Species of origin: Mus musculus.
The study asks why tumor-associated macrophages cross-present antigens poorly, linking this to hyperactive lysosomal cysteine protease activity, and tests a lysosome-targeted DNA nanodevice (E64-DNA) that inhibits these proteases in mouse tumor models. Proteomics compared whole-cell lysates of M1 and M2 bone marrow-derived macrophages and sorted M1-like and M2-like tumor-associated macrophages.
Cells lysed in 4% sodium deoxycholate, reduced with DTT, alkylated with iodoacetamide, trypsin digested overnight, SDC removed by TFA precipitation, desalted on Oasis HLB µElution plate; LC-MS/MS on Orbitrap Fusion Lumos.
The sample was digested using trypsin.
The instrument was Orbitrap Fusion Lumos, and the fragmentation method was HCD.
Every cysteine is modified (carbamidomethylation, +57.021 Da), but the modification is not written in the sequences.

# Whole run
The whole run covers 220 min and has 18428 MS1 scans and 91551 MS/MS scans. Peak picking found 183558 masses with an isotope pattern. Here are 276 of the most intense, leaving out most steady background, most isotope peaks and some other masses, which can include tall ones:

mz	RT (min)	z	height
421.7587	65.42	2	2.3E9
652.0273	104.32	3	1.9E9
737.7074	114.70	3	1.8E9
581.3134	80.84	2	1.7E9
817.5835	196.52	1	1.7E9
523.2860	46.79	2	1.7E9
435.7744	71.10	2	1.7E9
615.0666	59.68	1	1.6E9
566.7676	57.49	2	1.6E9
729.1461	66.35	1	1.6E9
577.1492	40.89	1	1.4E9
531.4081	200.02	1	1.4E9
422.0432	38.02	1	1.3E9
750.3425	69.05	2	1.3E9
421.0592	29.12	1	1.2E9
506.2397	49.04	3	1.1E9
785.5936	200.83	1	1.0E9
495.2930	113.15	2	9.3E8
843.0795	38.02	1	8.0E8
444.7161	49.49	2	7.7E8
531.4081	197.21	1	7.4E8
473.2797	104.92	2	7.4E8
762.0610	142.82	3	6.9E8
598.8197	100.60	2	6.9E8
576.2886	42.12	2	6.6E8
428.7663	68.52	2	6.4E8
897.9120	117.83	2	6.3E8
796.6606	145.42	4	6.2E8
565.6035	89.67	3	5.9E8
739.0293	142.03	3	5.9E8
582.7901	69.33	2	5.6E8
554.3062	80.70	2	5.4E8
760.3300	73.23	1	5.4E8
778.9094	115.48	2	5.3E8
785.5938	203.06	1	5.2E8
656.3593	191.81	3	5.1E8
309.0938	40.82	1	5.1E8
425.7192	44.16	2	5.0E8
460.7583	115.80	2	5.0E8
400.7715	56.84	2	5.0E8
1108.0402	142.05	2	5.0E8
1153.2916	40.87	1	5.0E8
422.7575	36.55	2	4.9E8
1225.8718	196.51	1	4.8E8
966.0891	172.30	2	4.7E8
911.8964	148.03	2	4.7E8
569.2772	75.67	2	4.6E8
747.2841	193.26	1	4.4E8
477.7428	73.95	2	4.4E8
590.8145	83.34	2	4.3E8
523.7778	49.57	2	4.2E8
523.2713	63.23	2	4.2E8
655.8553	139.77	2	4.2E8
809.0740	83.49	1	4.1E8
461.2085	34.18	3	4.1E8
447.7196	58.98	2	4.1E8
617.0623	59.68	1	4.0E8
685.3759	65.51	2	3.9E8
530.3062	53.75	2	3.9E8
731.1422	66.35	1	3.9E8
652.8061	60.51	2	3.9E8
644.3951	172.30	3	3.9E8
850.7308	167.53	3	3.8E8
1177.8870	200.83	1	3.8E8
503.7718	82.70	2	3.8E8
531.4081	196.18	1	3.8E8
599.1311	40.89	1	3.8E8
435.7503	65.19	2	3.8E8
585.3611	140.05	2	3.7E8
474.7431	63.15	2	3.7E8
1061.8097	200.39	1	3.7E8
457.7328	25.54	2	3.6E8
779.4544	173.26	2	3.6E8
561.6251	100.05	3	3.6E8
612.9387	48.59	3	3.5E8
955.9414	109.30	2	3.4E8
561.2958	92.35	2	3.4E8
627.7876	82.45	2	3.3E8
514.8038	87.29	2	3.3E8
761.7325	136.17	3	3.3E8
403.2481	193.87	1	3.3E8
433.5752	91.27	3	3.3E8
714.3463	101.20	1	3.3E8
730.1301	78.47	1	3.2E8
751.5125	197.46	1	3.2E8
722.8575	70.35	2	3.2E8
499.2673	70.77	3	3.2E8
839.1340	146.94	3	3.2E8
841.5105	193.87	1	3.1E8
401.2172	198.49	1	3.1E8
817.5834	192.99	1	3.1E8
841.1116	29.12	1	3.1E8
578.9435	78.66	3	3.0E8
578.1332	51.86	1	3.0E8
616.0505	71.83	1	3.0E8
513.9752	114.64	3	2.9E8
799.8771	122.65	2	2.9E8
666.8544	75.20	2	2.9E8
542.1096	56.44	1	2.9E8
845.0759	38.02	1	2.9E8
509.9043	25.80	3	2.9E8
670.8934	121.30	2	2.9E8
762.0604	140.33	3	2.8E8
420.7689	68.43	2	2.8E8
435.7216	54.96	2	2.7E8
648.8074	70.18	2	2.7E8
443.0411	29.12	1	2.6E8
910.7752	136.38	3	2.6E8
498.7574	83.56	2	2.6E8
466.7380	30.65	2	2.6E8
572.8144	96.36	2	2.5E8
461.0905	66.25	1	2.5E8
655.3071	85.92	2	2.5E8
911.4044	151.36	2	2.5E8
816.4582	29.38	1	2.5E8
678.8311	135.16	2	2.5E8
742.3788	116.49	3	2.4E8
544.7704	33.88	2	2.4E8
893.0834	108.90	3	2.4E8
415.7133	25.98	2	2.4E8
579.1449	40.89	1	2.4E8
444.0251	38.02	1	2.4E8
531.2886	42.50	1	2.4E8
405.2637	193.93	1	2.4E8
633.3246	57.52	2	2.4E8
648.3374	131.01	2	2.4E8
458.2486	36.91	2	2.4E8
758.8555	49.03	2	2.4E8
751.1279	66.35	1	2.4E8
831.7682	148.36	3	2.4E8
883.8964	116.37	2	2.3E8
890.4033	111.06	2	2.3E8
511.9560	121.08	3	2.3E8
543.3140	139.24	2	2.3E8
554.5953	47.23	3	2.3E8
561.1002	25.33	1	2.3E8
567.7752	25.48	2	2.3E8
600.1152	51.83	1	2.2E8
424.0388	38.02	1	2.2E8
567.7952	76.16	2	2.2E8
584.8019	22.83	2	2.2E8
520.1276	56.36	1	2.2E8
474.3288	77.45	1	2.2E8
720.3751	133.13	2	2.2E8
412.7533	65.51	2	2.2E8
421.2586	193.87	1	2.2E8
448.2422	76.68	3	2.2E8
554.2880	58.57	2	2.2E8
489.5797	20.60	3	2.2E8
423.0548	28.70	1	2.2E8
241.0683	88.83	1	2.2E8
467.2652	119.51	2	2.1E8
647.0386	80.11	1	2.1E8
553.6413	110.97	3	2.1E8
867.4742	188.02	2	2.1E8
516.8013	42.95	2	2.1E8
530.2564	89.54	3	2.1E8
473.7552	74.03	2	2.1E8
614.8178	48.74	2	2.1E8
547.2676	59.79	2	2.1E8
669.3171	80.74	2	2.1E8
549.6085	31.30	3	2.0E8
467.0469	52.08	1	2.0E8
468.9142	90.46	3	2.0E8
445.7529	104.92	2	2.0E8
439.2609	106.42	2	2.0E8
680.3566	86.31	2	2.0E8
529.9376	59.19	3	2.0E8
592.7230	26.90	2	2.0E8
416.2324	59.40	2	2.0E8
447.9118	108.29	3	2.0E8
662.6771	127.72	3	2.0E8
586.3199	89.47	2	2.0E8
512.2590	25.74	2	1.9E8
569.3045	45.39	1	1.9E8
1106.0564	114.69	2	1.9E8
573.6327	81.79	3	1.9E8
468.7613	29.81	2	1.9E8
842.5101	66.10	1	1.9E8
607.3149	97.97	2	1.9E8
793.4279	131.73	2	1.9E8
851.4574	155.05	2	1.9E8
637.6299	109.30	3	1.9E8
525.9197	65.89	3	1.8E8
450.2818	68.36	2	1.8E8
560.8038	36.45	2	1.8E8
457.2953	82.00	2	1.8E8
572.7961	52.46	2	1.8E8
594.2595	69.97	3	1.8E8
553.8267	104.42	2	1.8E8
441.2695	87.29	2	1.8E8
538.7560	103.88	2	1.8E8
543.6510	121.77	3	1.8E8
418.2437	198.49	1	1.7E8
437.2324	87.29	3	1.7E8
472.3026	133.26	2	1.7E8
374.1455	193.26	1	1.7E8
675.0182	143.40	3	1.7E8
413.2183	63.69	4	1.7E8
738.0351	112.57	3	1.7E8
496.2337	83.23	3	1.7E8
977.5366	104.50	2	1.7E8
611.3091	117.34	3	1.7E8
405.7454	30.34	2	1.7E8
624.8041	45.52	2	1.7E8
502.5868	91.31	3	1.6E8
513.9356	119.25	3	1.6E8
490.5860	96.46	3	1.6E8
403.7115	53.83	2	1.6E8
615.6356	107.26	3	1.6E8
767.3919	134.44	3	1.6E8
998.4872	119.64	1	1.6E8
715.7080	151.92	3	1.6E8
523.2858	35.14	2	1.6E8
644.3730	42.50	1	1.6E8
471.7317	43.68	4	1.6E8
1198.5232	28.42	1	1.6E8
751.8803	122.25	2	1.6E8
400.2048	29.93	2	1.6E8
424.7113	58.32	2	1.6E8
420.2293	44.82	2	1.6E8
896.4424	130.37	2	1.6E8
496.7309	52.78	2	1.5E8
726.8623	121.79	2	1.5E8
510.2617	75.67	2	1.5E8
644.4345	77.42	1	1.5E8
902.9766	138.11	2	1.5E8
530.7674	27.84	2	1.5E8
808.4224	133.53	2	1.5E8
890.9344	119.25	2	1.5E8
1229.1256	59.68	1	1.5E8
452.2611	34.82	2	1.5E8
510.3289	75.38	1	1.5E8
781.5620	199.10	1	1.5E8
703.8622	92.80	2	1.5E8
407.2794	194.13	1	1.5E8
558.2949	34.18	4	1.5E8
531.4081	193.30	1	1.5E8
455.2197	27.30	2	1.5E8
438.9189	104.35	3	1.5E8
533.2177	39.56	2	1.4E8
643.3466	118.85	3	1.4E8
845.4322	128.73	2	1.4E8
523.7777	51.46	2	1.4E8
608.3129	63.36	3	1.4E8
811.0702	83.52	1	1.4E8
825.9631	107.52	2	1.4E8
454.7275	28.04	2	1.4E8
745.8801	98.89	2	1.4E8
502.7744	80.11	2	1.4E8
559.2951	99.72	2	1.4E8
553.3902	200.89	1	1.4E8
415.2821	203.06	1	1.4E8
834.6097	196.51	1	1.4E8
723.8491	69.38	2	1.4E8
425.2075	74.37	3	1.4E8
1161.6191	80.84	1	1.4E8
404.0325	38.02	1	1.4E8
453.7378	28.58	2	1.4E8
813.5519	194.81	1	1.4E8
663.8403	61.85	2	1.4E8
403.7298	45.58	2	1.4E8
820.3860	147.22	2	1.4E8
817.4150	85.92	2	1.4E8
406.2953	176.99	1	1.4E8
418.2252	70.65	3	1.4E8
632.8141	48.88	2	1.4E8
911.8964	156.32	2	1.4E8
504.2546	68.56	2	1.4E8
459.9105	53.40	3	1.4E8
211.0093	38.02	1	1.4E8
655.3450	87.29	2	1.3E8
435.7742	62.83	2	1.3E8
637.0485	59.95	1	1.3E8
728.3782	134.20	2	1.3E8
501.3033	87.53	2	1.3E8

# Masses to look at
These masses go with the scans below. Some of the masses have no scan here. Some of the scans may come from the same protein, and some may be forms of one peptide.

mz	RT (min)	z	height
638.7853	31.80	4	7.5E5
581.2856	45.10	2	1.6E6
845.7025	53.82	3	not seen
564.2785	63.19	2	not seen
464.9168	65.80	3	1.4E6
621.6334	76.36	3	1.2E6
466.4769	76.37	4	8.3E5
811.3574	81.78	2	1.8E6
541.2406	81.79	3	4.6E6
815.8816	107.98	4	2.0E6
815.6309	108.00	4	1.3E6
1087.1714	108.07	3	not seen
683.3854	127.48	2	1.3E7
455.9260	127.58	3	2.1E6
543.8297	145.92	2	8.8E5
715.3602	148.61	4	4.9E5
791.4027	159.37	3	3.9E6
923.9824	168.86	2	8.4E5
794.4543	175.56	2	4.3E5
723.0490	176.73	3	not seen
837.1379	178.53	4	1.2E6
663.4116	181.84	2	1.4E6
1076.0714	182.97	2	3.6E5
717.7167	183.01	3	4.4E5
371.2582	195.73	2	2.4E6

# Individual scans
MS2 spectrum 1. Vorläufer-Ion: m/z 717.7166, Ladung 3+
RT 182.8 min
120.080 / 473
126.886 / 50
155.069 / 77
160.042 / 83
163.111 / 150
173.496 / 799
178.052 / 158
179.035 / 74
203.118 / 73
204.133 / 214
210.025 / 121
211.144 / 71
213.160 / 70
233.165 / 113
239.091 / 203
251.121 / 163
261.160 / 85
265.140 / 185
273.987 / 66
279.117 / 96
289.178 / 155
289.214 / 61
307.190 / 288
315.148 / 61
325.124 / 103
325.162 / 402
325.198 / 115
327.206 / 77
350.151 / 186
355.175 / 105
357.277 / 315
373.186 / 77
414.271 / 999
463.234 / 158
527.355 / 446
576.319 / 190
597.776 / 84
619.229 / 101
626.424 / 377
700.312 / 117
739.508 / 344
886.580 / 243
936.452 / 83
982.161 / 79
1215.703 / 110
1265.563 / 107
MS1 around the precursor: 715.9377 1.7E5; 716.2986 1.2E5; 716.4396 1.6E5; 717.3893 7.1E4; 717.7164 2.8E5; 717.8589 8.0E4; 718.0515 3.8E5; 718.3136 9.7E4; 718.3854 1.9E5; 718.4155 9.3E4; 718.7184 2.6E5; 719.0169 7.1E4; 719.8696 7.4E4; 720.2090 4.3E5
Candidate peptides:
#1 FMALICEASGGGAFLVLPLGK, probability 99%
From: Coronin-1A (Coro1a, O89053)
Assignments:
120.080	immonium F
204.133	y2
211.144	internal LP
213.160	internal LV
233.165	internal FL-CO
251.121	a2
261.160	internal FL
279.117	b2
350.151	b3
414.271	y4
463.234	b4
527.355	y5
576.319	b5
626.424	y6
739.508	y7
886.580	y8
1215.703	y13
1265.563	b13

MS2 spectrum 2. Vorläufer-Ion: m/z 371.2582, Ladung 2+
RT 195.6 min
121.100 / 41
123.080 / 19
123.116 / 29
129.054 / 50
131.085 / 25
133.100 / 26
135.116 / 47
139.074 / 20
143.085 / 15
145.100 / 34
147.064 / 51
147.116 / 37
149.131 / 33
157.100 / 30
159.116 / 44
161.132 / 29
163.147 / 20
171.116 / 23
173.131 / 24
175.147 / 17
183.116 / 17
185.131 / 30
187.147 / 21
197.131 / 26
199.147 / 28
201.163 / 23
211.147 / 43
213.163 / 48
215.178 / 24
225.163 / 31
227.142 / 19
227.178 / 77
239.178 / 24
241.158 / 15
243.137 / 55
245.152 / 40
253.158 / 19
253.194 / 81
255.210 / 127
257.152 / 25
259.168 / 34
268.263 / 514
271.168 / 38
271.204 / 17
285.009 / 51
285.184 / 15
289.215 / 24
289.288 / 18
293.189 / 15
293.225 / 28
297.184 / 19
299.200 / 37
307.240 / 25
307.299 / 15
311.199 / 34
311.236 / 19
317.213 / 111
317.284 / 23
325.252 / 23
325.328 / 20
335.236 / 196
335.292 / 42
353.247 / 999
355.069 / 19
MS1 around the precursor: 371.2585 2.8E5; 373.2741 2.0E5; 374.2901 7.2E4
Candidate peptides: not identified

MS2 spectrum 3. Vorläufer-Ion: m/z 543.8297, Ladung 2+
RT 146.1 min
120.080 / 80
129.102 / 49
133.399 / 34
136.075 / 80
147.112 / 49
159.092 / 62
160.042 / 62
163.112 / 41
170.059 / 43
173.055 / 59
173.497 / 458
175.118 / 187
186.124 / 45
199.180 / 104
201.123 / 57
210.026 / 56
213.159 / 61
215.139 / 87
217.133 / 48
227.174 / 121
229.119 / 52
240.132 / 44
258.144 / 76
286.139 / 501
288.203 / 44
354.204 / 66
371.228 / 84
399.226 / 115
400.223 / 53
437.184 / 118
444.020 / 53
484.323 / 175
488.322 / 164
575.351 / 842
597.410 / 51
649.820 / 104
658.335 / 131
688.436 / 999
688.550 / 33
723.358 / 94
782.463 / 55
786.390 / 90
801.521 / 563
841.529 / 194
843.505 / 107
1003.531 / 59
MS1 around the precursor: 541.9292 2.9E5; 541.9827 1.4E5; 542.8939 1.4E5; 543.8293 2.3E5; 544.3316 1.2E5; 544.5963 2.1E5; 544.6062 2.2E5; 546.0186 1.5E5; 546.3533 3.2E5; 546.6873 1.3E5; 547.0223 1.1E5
Candidate peptides:
#1 GDILLSSLIR, probability 99%
From: NACHT, LRR and PYD domains-containing protein 3 (Nlrp3, Q8R4B8)
Assignments:
173.055	b2
175.118	y1
199.180	internal IL-CO
201.123	internal LS
227.174	internal IL
229.119	internal DI
258.144	a3
286.139	b3
288.203	y2
371.228	a4
399.226	b4
488.322	y4
575.351	y5
688.436	y6
801.521	y7

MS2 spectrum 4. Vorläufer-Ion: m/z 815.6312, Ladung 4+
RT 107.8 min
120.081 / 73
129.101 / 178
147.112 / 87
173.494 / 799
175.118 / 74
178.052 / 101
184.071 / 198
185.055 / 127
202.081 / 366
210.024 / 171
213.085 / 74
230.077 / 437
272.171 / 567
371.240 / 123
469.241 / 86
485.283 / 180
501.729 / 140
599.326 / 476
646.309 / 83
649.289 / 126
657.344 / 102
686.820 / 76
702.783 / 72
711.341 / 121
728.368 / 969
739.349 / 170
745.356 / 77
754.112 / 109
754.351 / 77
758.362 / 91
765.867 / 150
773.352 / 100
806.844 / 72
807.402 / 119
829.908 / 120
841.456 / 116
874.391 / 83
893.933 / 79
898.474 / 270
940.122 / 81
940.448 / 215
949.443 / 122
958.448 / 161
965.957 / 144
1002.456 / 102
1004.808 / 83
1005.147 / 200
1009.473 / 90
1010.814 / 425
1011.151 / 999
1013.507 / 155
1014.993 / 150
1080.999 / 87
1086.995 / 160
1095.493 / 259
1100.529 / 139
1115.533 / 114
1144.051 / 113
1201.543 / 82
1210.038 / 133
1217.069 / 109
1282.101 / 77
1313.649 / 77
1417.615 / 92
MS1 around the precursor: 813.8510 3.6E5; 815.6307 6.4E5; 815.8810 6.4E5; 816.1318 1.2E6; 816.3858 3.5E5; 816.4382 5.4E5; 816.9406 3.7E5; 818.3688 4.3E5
Candidate peptides:
#1 NDPDAGKEFEQIEQLKSDDSN(+0.98)GIENNVPR, probability 98%
From: Embigin (Emb, P21995)
Assignments:
120.081	immonium F
175.118	y1
202.081	a2
213.085	internal DP
230.077	b2
272.171	y2
371.240	y3
469.241	internal PDAGK
485.283	y4
599.326	y5
711.341	y6-NH3
728.368	y6
758.362	y27++++
773.352	y14++
829.908	y15++
841.456	y7
893.933	y16++
898.474	y8
940.122	y25+++
940.448	y25+++ 13C
949.443	y17-H2O++
958.448	y17++
1010.814	y27+++
1011.151	y27+++ 13C
1013.507	y9
1014.993	y18++
1100.529	y10
1210.038	b22++
1217.069	y21++
1417.615	y13

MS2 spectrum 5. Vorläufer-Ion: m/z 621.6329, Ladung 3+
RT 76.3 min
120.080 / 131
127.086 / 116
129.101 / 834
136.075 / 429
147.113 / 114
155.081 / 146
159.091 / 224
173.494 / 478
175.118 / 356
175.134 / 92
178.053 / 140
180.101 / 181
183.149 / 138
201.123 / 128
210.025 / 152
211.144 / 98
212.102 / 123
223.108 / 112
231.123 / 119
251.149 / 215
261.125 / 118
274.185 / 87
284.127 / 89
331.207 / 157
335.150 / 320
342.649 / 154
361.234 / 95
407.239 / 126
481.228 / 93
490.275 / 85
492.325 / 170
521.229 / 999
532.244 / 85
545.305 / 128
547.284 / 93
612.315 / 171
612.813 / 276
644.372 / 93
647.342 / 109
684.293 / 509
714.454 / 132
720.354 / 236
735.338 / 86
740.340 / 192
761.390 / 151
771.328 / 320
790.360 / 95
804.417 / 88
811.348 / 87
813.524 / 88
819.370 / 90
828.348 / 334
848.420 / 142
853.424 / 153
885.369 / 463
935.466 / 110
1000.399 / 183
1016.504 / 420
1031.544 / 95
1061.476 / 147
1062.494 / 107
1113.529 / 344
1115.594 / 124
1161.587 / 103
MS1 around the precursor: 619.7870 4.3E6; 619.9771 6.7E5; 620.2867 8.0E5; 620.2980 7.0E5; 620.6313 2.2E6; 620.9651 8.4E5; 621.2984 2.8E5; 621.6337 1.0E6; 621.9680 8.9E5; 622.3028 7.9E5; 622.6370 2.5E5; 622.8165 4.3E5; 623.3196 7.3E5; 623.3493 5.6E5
Candidate peptides:
#1 IKHLLEEDGGSYWCR, probability 99%
From: Embigin (Emb, P21995)
Assignments:
136.075	immonium Y
159.091	immonium W
175.118	y1
335.150	y2
342.649	y4++
361.234	b3-H2O
492.325	b4
521.229	y3
684.293	y4
771.328	y5
811.348	y13++
828.348	y6
885.369	y7
1000.399	y8
1161.587	b11-H2O

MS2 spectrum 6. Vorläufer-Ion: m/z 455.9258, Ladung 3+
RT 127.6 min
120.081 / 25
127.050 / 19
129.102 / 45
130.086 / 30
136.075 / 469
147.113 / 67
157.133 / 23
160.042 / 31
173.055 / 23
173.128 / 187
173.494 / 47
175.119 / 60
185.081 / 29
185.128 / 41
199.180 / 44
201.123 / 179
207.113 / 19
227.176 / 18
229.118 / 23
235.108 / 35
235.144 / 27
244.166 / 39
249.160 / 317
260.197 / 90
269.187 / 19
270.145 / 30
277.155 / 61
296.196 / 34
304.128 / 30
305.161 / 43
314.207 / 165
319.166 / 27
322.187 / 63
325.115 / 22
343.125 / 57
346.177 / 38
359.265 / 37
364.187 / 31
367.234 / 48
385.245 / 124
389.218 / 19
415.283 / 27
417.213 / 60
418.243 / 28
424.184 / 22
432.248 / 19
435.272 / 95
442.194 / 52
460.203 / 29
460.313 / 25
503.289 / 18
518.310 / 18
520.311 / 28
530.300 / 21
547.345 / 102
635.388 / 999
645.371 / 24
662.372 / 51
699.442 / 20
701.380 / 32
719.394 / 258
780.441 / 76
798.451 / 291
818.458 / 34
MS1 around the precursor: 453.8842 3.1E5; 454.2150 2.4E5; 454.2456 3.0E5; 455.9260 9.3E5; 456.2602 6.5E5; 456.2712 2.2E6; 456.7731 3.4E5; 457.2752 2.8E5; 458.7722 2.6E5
Candidate peptides:
#1 SLIAYVGDSTVLK, probability 99%
From: Embigin (Emb, P21995)
Assignments:
129.102	y1-H2O
130.086	y1-NH3
136.075	immonium Y
147.113	y1
173.128	a2
201.123	b2
260.197	y2
296.196	b3-H2O
314.207	b3
359.265	y3
367.234	b4-H2O
385.245	b4
389.218	y11+++
460.313	y4
530.300	b5-H2O
547.345	y5
662.372	y6
701.380	y7-H2O
719.394	y7
818.458	y8
Likely also present: LYSLLFR (2+), giving y1 175.119, b2 277.155, y2 322.187, b3 364.187, y3 435.272, y5 635.388, y6 798.451

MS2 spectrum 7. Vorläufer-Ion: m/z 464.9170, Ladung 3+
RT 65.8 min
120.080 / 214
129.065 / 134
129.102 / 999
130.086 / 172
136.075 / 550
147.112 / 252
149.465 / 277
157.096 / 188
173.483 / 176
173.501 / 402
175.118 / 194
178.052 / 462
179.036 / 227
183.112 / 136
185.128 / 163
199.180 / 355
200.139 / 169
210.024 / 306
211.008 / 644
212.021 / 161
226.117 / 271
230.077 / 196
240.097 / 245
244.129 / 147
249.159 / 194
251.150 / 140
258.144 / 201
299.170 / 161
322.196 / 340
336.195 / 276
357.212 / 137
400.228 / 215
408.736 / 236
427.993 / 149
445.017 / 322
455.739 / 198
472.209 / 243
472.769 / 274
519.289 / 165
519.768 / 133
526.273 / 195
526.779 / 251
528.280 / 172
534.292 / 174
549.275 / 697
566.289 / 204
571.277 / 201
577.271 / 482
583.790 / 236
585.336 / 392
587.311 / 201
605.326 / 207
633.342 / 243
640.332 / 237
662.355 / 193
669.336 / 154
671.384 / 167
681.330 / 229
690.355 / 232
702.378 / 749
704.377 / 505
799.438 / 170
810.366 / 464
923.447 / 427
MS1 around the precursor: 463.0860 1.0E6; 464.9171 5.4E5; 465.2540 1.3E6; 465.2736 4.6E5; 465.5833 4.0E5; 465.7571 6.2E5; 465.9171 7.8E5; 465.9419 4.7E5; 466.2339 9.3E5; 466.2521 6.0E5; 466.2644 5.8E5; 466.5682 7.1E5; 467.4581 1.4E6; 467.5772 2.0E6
Candidate peptides:
#1 ILDKLEDYQQK, probability 99%
From: Nuclear pore complex protein Nup160 (Nup160, Q9Z0W3)
Assignments:
129.102	y1-H2O
130.086	y1-NH3
136.075	immonium Y
147.112	y1
199.180	a2
258.144	y2-NH3
357.212	internal LDK
526.273	y8++
526.779	y8++ 13C
549.275	y4-NH3
566.289	y4
583.790	y9++
640.332	y10++
681.330	y5
810.366	y6
923.447	y7

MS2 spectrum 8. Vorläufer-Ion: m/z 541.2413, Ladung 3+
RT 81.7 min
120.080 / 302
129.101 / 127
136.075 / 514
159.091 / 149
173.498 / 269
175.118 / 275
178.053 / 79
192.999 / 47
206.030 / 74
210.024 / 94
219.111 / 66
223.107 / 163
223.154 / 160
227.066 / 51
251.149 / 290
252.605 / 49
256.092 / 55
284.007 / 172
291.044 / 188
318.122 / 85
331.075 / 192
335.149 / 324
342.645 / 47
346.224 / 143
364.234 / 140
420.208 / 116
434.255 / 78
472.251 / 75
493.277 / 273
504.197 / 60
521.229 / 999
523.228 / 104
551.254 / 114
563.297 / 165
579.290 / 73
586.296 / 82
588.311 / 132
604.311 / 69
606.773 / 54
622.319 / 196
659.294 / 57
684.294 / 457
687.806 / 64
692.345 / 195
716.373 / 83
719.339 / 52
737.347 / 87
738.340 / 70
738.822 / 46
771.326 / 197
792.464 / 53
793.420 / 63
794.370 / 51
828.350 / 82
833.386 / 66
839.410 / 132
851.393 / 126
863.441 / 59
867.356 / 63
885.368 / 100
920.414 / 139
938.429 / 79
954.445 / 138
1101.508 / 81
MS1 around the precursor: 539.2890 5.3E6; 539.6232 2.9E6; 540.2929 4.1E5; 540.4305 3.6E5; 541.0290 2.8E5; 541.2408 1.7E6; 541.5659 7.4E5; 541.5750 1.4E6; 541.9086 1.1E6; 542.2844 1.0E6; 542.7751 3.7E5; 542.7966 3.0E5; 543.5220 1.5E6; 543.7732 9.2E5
Compared with scan 5, this peptide measures about 241.17 Da lighter. The peaks in common include scan 5's y1, y2, y3, y4, y4++, y5, y6 and y7. Shifted by that mass: scan 5's b4 to 251.149 (b2 here).
Candidate peptides:
#1 HLLEEDGGSYWCR, probability 99%
From: Embigin (Emb, P21995)
Assignments:
136.075	immonium Y
159.091	immonium W
175.118	y1
223.154	a2
251.149	b2
252.605	y3-NH3++
318.122	y2-NH3
335.149	y2
342.645	y4++
346.224	b3-H2O
364.234	b3
493.277	b4
504.197	y3-NH3
521.229	y3
551.254	b10++
604.311	b5-H2O
622.319	b5
684.294	y4
719.339	b6-H2O
737.347	b6
771.326	y5
794.370	b7
828.350	y6
833.386	b8-H2O
851.393	b8
867.356	y7-H2O
885.368	y7
920.414	b9-H2O
938.429	b9

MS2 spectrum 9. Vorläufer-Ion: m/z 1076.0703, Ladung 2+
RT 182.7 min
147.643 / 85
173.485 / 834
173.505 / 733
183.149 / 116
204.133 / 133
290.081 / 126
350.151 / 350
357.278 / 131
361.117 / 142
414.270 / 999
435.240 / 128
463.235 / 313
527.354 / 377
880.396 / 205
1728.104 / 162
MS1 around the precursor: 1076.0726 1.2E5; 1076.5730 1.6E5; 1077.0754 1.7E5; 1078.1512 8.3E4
Same neutral mass as scan 1, in a different charge state and at about the same time. Recurring here: scan 1's b3, b4, y2, y4 and y5.
Candidate peptides:
#1 FMALICEASGGGAFLVLPLGK, probability 90%
From: Coronin-1A (Coro1a, O89053)
Assignments:
204.133	y2
290.081	internal CE
350.151	b3
361.117	internal CEA
414.270	y4
435.240	a4
463.235	b4
527.354	y5

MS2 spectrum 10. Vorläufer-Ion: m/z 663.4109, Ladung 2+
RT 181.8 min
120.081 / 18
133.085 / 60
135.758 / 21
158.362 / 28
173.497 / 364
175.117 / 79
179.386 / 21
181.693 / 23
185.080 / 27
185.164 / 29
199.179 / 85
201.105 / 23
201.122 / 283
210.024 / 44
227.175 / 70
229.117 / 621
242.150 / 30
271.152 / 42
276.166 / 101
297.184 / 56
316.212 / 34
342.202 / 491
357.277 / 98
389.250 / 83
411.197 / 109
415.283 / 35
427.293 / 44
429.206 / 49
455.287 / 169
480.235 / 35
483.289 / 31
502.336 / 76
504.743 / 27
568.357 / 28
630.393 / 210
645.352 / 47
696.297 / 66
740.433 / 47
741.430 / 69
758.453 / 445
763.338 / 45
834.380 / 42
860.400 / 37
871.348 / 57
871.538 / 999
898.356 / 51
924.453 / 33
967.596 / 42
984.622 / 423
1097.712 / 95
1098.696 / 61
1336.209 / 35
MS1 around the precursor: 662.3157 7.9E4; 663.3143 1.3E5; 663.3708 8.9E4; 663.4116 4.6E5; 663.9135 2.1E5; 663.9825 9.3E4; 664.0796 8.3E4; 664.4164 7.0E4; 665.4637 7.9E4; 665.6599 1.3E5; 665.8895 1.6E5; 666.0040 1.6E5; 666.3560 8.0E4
Candidate peptides:
#1 DLLILQQLLTR, probability 99%
From: Nuclear pore complex protein Nup160 (Nup160, Q9Z0W3)
Assignments:
175.117	y1
199.179	internal LL-CO
201.122	a2
227.175	internal LL
229.117	b2
242.150	internal LQ
276.166	y2
342.202	b3
389.250	y3
427.293	a4
455.287	b4
483.289	internal ILQQ
502.336	y4
630.393	y5
740.433	y6-H2O
741.430	y6-NH3
758.453	y6
871.538	y7
967.596	y8-NH3
984.622	y8
1097.712	y9

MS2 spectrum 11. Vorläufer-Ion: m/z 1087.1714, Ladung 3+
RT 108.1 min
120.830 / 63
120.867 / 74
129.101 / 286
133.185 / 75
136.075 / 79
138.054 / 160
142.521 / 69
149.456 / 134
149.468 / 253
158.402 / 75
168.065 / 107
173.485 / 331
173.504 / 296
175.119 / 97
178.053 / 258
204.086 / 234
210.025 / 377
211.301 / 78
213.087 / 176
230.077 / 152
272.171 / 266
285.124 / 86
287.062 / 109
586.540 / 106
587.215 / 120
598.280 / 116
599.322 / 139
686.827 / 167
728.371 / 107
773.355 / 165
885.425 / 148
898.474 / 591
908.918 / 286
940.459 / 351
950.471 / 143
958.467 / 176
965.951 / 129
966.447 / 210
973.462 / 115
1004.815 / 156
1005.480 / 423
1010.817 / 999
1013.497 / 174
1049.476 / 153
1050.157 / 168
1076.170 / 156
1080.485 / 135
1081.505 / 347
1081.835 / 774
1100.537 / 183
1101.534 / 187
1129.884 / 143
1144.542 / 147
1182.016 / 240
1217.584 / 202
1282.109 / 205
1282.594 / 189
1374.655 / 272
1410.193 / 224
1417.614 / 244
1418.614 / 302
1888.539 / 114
The same neutral mass as scan 4, in a different charge state and at about the same time. Shared peaks include that scan's y6, y8, y9, y10, y13, y14++, y17++ and y27+++.
Candidate peptides:
#1 NDPDAGKEFEQIEQLKSDDSN(+0.98)GIENNVPR, probability 90%
From: Embigin (Emb, P21995)
Assignments:
175.119	y1
230.077	b2
272.171	y2
598.280	internal PDAGKE
599.322	y5
728.371	y6
773.355	y14++
885.425	y16-NH3++
898.474	y8
958.467	y17++
1010.817	y27+++
1013.497	y9
1080.485	b19++
1081.505	parent-NH3+++
1081.835	parent-NH3+++ 13C
1100.537	y10
1101.534	y10 13C
1417.614	y13
1418.614	y13 13C

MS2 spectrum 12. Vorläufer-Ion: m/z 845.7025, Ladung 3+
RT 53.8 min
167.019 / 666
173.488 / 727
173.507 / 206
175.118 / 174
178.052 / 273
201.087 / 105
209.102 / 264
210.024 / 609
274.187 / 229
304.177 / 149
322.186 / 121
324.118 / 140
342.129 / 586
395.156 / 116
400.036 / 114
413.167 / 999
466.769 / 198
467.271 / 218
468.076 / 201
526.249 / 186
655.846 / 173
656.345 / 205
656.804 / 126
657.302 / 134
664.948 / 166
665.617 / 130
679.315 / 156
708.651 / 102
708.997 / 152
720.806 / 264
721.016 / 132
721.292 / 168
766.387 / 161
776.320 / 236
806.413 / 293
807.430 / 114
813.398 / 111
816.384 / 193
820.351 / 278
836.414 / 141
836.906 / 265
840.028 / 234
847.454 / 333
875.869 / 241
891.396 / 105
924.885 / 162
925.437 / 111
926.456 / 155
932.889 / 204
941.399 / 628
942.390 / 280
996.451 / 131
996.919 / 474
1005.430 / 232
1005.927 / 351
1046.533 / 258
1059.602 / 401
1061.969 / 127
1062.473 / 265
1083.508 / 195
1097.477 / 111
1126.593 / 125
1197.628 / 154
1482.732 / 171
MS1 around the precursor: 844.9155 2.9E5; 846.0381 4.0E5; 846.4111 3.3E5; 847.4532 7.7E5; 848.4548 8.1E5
Candidate peptides:
#1 (-17.03)-QTEALQNQAQHQEDDHSQMGTR, probability 90%
From: a variant or close relative of Pyridoxal-dependent decarboxylase domain-containing protein 1 (Pdxdc1, Q99K01)
Assignments:
175.118	y1
324.118	b3-H2O
342.129	b3
395.156	b4-H2O
413.167	b4
526.249	b5
679.315	y6
720.806	y12++
776.320	y13-NH3++
816.384	y7
820.351	y14++
840.028	parent-NH3+++
875.869	y15-NH3++
932.889	y16-NH3++
941.399	y16++
996.919	y17-NH3++
1005.430	y17++
1005.927	y17++ 13C
1061.969	y18++
1062.473	y18++ 13C
1097.477	y19++

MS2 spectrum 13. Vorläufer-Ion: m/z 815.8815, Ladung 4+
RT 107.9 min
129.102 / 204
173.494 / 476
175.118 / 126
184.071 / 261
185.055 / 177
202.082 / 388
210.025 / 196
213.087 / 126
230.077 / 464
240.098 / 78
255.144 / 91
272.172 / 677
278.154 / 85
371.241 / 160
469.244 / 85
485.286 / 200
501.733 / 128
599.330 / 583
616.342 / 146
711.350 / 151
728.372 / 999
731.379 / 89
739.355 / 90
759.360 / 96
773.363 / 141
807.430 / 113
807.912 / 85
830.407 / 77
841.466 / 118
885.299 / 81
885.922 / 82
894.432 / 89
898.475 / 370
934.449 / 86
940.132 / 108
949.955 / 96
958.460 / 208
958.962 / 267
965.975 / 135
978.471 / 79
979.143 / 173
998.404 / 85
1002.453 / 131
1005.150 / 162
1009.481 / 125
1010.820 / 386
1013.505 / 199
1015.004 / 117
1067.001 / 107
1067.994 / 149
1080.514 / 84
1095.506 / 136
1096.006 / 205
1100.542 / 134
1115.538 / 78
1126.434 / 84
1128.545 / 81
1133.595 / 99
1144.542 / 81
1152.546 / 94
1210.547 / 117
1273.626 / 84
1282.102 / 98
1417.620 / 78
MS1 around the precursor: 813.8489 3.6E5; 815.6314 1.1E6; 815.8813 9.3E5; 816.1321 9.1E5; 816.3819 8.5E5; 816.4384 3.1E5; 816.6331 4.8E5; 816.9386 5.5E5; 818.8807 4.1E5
Candidate peptides:
#1 NDPDAGKEFEQIEQLKSDDSN(+0.98)GIENNVPR with an M+1 precursor, probability 90%
From: Embigin (Emb, P21995)
Assignments:
175.118	y1
202.082	a2
213.087	internal DP
230.077	b2
255.144	y2-NH3
272.172	y2
371.241	y3
469.244	internal PDAGK
485.286	y4
599.330	y5
711.350	y6-NH3
728.372	y6
773.363	y14++
841.466	y7
898.475	y8
940.132	y25+++
949.955	y17-NH3++
958.460	y17++
958.962	y17++ 13C
978.471	y26+++
1010.820	y27+++
1013.505	y9
1015.004	y18++
1080.514	b19++
1100.542	y10
1417.620	y13

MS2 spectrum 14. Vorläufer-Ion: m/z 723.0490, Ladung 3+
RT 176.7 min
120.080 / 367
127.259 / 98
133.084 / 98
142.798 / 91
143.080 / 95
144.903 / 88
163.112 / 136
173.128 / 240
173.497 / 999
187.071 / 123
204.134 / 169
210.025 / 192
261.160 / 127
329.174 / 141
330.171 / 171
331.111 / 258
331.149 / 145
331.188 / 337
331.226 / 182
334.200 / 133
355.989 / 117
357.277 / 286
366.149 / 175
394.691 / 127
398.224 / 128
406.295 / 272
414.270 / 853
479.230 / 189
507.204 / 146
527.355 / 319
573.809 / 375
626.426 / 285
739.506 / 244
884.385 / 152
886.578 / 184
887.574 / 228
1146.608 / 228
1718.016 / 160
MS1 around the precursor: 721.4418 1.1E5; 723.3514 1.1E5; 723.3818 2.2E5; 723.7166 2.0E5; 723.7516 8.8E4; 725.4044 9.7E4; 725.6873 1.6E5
Relative to scan 1, the neutral mass is about 16.00 Da heavier. Shared peaks include scan 1's y2, y4, y5, y6, y7 and y8. Shifted by that mass: that scan's b3 to 366.149, b4 to 479.230.
Candidate peptides:
#1 FM(+15.99)ALICEASGGGAFLVLPLGK, probability 90%
From: Coronin-1A (Coro1a, O89053)
Assignments:
120.080	immonium F
204.134	y2
366.149	b3
414.270	y4
479.230	b4
527.355	y5
626.426	y6
739.506	y7
886.578	y8

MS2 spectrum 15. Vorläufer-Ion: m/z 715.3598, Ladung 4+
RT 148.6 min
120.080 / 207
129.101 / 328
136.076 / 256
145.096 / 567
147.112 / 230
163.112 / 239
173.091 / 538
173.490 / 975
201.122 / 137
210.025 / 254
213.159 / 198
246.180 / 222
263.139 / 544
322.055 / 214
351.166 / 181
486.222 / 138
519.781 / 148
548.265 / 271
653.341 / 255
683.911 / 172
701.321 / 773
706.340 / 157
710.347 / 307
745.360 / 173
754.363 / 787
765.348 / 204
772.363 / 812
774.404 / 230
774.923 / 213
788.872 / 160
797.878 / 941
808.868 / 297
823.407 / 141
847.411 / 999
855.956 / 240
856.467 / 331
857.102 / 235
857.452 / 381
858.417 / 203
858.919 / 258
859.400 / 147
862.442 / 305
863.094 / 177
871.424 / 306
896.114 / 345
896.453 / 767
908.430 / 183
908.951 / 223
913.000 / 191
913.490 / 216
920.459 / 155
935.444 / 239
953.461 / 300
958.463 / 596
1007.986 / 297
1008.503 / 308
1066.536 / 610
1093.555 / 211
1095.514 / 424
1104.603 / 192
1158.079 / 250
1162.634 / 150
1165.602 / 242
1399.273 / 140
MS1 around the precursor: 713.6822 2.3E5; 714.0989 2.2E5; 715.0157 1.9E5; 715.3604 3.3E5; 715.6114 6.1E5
Candidate peptides:
#1 TATSLAEGLSLVVSPDSIHSVAPENEGR plus a sodium ion in place of a proton (+21.982 Da), site not determined, probability 40%
#2 other, probability 60%
From: Transmembrane protein 43 (Tmem43, Q9DBS1), if the peptide is right
Assignments:
145.096	a2
173.091	b2
201.122	internal SL
213.159	internal LV
351.166	y6++
548.265	y10++
701.321	y6
745.360	y14-H2O++
754.363	y14++
772.363	y7
788.872	y15-H2O++
797.878	y15++
847.411	y16++
862.442	y25+++
871.424	y8
896.114	y26+++
896.453	y26+++ 13C
935.444	b10-H2O
953.461	b10
958.463	y9
1066.536	b11
1095.514	y10
1165.602	b12

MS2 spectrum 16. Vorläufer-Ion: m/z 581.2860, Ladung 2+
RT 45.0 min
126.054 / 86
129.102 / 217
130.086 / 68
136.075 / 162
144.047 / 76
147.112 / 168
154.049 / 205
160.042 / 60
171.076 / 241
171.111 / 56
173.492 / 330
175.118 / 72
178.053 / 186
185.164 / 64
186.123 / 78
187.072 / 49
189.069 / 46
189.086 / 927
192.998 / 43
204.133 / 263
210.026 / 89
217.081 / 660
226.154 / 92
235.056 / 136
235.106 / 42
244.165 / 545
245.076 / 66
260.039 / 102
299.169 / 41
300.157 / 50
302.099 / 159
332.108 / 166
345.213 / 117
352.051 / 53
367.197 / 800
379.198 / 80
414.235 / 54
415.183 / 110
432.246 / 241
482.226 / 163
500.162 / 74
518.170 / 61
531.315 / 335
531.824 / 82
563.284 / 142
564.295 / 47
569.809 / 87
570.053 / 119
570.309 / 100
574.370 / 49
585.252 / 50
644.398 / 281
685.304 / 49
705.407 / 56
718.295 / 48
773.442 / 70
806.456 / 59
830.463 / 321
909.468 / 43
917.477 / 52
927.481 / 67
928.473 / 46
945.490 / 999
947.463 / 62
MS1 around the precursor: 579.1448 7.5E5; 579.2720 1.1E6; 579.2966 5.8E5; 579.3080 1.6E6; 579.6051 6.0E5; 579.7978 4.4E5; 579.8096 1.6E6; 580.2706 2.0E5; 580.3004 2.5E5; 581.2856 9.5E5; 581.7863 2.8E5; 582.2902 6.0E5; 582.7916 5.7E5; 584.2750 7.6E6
Candidate peptides:
#1 SEDGEIVSTPK, probability 99%
From: Nuclear pore complex protein Nup160 (Nup160, Q9Z0W3)
Assignments:
129.102	y1-H2O
130.086	y1-NH3
147.112	y1
187.072	internal GE
189.086	a2
217.081	b2
226.154	y2-H2O
244.165	y2
245.076	internal ED
300.157	internal GEI
302.099	internal EDG
332.108	b3
345.213	y3
414.235	y4-H2O
415.183	internal DGEI
432.246	y4
500.162	b5-H2O
518.170	b5
531.315	y5
644.398	y6
773.442	y7
830.463	y8
927.481	y9-H2O
928.473	y9-NH3
945.490	y9

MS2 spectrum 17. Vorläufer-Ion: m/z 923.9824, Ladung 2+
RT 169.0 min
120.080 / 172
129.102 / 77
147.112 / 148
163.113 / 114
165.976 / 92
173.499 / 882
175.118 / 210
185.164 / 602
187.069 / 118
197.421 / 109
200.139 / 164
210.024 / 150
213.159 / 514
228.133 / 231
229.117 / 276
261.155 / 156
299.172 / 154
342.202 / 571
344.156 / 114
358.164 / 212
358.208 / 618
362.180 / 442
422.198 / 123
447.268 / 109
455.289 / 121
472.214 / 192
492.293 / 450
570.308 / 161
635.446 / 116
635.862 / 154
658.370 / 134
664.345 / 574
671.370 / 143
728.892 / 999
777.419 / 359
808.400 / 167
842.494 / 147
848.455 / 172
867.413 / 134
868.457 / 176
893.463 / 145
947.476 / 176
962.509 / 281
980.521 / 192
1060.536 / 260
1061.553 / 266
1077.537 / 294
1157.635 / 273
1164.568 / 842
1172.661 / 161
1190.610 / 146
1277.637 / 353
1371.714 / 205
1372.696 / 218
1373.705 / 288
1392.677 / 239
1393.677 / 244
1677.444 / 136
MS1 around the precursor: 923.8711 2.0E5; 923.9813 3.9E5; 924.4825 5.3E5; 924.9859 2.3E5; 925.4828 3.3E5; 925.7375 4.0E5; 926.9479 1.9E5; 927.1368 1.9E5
Candidate peptides:
#1 LVELDLSDNALGDFGIR, probability 99%
From: NACHT, LRR and PYD domains-containing protein 3 (Nlrp3, Q8R4B8)
Assignments:
120.080	immonium F
175.118	y1
185.164	a2
213.159	b2
299.172	internal NAL
342.202	b3
358.164	internal ELD
455.289	b4
492.293	y4
570.308	b5
664.345	y6
777.419	y7
848.455	y8
962.509	y9
1077.537	y10
1164.568	y11
1277.637	y12
1392.677	y13
1393.677	y13 13C

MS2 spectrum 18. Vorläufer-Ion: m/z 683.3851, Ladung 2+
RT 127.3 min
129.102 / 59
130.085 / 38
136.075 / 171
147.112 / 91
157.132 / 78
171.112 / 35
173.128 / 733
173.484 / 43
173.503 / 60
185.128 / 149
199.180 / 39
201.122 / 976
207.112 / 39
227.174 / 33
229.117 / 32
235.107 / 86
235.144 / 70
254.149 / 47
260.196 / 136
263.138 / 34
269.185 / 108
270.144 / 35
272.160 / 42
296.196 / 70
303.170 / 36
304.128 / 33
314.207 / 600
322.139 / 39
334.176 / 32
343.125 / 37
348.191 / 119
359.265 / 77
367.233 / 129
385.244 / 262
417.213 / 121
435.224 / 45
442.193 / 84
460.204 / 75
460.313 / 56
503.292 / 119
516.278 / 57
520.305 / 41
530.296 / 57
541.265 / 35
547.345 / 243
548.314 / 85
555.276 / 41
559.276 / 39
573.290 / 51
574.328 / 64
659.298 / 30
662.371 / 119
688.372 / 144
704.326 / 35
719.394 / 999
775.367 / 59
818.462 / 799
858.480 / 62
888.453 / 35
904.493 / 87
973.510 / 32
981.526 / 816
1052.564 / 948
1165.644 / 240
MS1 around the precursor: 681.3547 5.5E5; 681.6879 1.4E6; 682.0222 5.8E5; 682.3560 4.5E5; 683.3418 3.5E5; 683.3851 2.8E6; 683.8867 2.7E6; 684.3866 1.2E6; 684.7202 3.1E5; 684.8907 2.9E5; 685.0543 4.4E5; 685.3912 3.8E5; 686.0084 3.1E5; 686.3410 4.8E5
The same neutral mass as scan 6, in a different charge state and at about the same time. Shared peaks include that scan's y1, y2, y3, y4, y5, y6, y7 and y8.
Candidate peptides:
#1 SLIAYVGDSTVLK, probability 99%
From: Embigin (Emb, P21995)
Assignments:
129.102	y1-H2O
130.085	y1-NH3
136.075	immonium Y
147.112	y1
157.132	internal IA-CO
173.128	a2
185.128	internal IA
199.180	internal LI-CO
201.122	b2
207.112	internal AY-CO
227.174	internal LI
235.107	internal AY
235.144	internal YV-CO
260.196	y2
263.138	internal YV
296.196	b3-H2O
314.207	b3
334.176	internal AYV
348.191	internal IAY
359.265	y3
367.233	b4-H2O
385.244	b4
460.313	y4
530.296	b5-H2O
547.345	y5
548.314	b5
574.328	y11-H2O++
662.371	y6
719.394	y7
818.462	y8
888.453	b9-H2O
981.526	y9
1052.564	y10
1165.644	y11

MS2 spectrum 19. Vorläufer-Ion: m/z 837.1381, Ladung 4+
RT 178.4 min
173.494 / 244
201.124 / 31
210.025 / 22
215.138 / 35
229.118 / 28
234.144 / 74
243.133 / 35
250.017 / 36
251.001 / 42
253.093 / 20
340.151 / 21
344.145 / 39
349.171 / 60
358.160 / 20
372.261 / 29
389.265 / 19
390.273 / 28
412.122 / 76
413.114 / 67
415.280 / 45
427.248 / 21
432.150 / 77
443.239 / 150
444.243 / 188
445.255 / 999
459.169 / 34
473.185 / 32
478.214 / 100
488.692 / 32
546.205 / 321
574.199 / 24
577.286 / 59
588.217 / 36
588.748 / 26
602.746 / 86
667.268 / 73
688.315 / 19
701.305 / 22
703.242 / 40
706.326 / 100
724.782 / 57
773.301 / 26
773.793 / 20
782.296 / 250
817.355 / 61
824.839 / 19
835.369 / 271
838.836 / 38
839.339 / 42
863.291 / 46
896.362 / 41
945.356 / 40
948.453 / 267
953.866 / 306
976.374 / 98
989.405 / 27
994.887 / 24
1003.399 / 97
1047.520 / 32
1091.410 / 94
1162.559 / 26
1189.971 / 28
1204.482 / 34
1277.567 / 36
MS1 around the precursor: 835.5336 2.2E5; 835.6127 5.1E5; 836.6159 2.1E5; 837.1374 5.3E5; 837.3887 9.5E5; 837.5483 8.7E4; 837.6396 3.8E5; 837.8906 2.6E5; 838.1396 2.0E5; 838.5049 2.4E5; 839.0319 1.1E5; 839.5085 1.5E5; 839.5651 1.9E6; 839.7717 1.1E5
Candidate peptides: unidentified

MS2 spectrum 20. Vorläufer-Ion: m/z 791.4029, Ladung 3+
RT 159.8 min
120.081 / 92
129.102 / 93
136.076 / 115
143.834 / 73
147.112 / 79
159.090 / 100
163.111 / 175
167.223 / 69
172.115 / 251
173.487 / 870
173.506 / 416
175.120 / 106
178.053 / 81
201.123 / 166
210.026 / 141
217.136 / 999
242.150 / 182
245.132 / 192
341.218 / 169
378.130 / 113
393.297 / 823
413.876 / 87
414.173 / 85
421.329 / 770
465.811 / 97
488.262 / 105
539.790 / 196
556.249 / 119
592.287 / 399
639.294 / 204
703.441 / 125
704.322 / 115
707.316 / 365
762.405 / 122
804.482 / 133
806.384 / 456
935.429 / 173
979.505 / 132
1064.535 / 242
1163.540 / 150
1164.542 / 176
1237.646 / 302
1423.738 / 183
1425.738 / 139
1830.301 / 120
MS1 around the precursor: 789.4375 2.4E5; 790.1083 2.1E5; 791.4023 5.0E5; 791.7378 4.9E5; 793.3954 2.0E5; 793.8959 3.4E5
Candidate peptides:
#1 QLVPQCGLTVIDLEVDGTCVR, probability 90%
From: Pyridoxal-dependent decarboxylase domain-containing protein 1 (Pdxdc1, Q99K01)
Assignments:
175.120	y1
242.150	b2
341.218	b3
592.287	y5
707.316	y6
806.384	y7
935.429	y8
979.505	b9-H2O
1163.540	y10
1164.542	y10 13C

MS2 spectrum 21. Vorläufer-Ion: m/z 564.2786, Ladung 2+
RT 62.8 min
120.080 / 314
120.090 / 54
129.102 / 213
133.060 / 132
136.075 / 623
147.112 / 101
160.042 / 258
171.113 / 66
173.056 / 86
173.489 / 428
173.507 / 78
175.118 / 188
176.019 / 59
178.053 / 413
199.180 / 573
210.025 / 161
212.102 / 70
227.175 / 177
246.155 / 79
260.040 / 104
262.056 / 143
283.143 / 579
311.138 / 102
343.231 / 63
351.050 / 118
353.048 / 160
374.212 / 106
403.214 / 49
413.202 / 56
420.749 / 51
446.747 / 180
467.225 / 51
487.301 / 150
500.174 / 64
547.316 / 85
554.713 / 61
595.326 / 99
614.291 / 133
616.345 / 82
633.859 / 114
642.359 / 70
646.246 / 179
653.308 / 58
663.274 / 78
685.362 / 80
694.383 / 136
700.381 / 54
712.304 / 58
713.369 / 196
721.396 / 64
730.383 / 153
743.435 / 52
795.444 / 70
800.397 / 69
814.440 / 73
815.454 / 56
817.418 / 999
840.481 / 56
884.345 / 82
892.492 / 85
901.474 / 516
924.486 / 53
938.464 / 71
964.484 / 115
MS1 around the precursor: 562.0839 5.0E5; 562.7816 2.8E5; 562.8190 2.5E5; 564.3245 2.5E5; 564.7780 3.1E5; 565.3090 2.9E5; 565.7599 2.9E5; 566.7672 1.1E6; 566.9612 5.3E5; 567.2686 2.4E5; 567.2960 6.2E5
Candidate peptides:
#1 YFSNELQAR, probability 99%
From: NACHT, LRR and PYD domains-containing protein 3 (Nlrp3, Q8R4B8)
Assignments:
120.080	immonium F
136.075	immonium Y
175.118	y1
246.155	y2
283.143	a2
311.138	b2
374.212	y3
487.301	y4
616.345	y5
730.383	y6
800.397	y7-NH3
817.418	y7
964.484	y8

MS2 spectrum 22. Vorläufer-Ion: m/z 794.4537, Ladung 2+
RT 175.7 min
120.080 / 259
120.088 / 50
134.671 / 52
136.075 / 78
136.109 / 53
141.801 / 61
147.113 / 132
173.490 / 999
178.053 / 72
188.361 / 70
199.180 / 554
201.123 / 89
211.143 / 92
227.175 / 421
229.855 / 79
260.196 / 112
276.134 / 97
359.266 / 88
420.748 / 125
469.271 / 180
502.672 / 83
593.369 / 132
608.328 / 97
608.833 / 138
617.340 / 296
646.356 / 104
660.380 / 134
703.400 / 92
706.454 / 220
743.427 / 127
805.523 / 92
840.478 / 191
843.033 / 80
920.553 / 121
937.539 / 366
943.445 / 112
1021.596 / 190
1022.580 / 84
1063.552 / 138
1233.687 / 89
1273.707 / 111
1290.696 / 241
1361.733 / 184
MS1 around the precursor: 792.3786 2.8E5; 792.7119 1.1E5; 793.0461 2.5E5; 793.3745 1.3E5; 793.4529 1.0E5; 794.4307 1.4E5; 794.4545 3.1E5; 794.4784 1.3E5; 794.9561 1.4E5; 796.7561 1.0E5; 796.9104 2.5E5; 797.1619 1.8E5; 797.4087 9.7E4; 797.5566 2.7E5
Candidate peptides:
#1 LLAGPDTDVLSFVLK, probability 99%
From: Ras association domain-containing protein 5 (Rassf5, Q5EBH1)
Assignments:
120.080	immonium F
147.113	y1
199.180	a2
201.123	internal LS
227.175	b2
260.196	y2
359.266	y3
593.369	y5
608.328	y11-H2O++
608.833	y11-NH3++
617.340	y11++
706.454	y6
805.523	y7
920.553	y8
1021.596	y9
1233.687	y11
1290.696	y12
1361.733	y13

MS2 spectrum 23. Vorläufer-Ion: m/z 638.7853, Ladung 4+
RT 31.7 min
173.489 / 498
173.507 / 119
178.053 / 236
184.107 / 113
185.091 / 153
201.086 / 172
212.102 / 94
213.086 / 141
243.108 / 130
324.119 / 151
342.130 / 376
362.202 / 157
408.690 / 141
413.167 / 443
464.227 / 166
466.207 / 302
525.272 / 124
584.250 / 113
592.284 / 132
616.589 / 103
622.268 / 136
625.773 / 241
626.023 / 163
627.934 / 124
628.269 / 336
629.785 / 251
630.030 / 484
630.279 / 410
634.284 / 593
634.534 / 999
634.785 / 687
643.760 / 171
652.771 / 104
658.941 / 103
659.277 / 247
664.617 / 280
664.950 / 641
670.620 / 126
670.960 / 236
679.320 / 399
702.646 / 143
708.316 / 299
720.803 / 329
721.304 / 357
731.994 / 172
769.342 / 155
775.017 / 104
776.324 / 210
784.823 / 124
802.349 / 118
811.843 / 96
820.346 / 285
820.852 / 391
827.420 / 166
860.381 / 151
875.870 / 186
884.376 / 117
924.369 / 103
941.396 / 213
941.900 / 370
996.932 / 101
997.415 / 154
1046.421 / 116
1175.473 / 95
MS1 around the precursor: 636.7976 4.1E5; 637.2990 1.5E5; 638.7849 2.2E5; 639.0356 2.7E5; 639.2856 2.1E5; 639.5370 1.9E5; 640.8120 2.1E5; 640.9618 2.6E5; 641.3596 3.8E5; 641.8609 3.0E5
Against scan 12, the neutral mass is about 17.03 Da heavier. The peaks in common include that scan's y6, y12++, y14++ and y16++.
Candidate peptides:
#1 QTEALQNQAQHQEDDHSQMGTR, probability 99%
From: a variant or close relative of Pyridoxal-dependent decarboxylase domain-containing protein 1 (Pdxdc1, Q99K01)
Assignments:
201.086	internal EA
212.102	b2-H2O
213.086	b2-NH3
243.108	internal QN
342.130	b3-NH3
408.690	y7++
413.167	b4-NH3
464.227	y4
466.207	y8++
525.272	b5-H2O
592.284	y5
627.934	y16+++
634.284	parent-H2O++++
634.534	parent-NH3++++
634.785	parent-NH3++++ 13C
643.760	y11-NH3++
670.620	y17+++
670.960	y17+++ 13C
679.320	y6
708.316	y18+++
720.803	y12++
721.304	y12++ 13C
731.994	y19+++
775.017	y20+++
776.324	y13-NH3++
784.823	y13++
802.349	b14-H2O++
811.843	y14-NH3++
820.346	y14++
820.852	y14++ 13C
875.870	y15-NH3++
884.376	y15++
941.396	y16++
941.900	y16++ 13C
1046.421	y9
1175.473	y10

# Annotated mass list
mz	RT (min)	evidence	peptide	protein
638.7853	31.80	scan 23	QTEALQNQAQHQEDDHSQMGTR	a variant or close relative of Pdxdc1
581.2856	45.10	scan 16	SEDGEIVSTPK	Nup160
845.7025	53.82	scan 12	(-17.03)-QTEALQNQAQHQEDDHSQMGTR	a variant or close relative of Pdxdc1
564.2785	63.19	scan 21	YFSNELQAR	Nlrp3
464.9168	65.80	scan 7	ILDKLEDYQQK	Nup160
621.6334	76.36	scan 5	IKHLLEEDGGSYWCR	Emb
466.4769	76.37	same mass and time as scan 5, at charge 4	IKHLLEEDGGSYWCR	Emb
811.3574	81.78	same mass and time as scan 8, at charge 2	HLLEEDGGSYWCR	Emb
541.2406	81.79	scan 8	HLLEEDGGSYWCR	Emb
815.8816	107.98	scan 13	NDPDAGKEFEQIEQLKSDDSN(+0.98)GIENNVPR with an M+1 precursor	Emb
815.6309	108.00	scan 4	NDPDAGKEFEQIEQLKSDDSN(+0.98)GIENNVPR	Emb
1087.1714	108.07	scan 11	NDPDAGKEFEQIEQLKSDDSN(+0.98)GIENNVPR	Emb
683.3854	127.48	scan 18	SLIAYVGDSTVLK	Emb
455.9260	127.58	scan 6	SLIAYVGDSTVLK	Emb
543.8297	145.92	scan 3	GDILLSSLIR	Nlrp3
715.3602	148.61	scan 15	TATSLAEGLSLVVSPDSIHSVAPENEGR and a sodium ion in place of a proton (+21.982 Da), position not fixed by the fragments (only a guess)	Tmem43, if the peptide is right
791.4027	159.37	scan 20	QLVPQCGLTVIDLEVDGTCVR	Pdxdc1
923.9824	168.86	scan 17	LVELDLSDNALGDFGIR	Nlrp3
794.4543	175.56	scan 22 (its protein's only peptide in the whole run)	LLAGPDTDVLSFVLK	Rassf5 (rests on one peptide)
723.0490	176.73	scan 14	FM(+15.99)ALICEASGGGAFLVLPLGK	Coro1a
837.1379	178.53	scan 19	not assigned	-
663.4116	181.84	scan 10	DLLILQQLLTR	Nup160
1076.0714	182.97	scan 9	FMALICEASGGGAFLVLPLGK	Coro1a
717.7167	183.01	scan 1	FMALICEASGGGAFLVLPLGK	Coro1a
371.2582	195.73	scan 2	not assigned	-

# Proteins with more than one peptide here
- Scans 3, 17 and 21: 3 peptides of NACHT, LRR and PYD domains-containing protein 3 (Nlrp3, Q8R4B8). These scans cover residues 324-333, 381-389 and 797-813 of its 1033 residues.
- Scans 4, 5, 6, 8, 11, 13 and 18: 4 peptides of Embigin (Emb, P21995). These scans cover residues 169-181, 227-241 and 293-321 of its 330 residues.
- Scans 7, 10 and 16: 3 peptides of Nuclear pore complex protein Nup160 (Nup160, Q9Z0W3). These scans cover residues 699-709, 915-925 and 1378-1388 of its 1402 residues.
- Scans 12, 20 and 23: 2 peptides of Pyridoxal-dependent decarboxylase domain-containing protein 1 (Pdxdc1, Q99K01) or of its close relatives.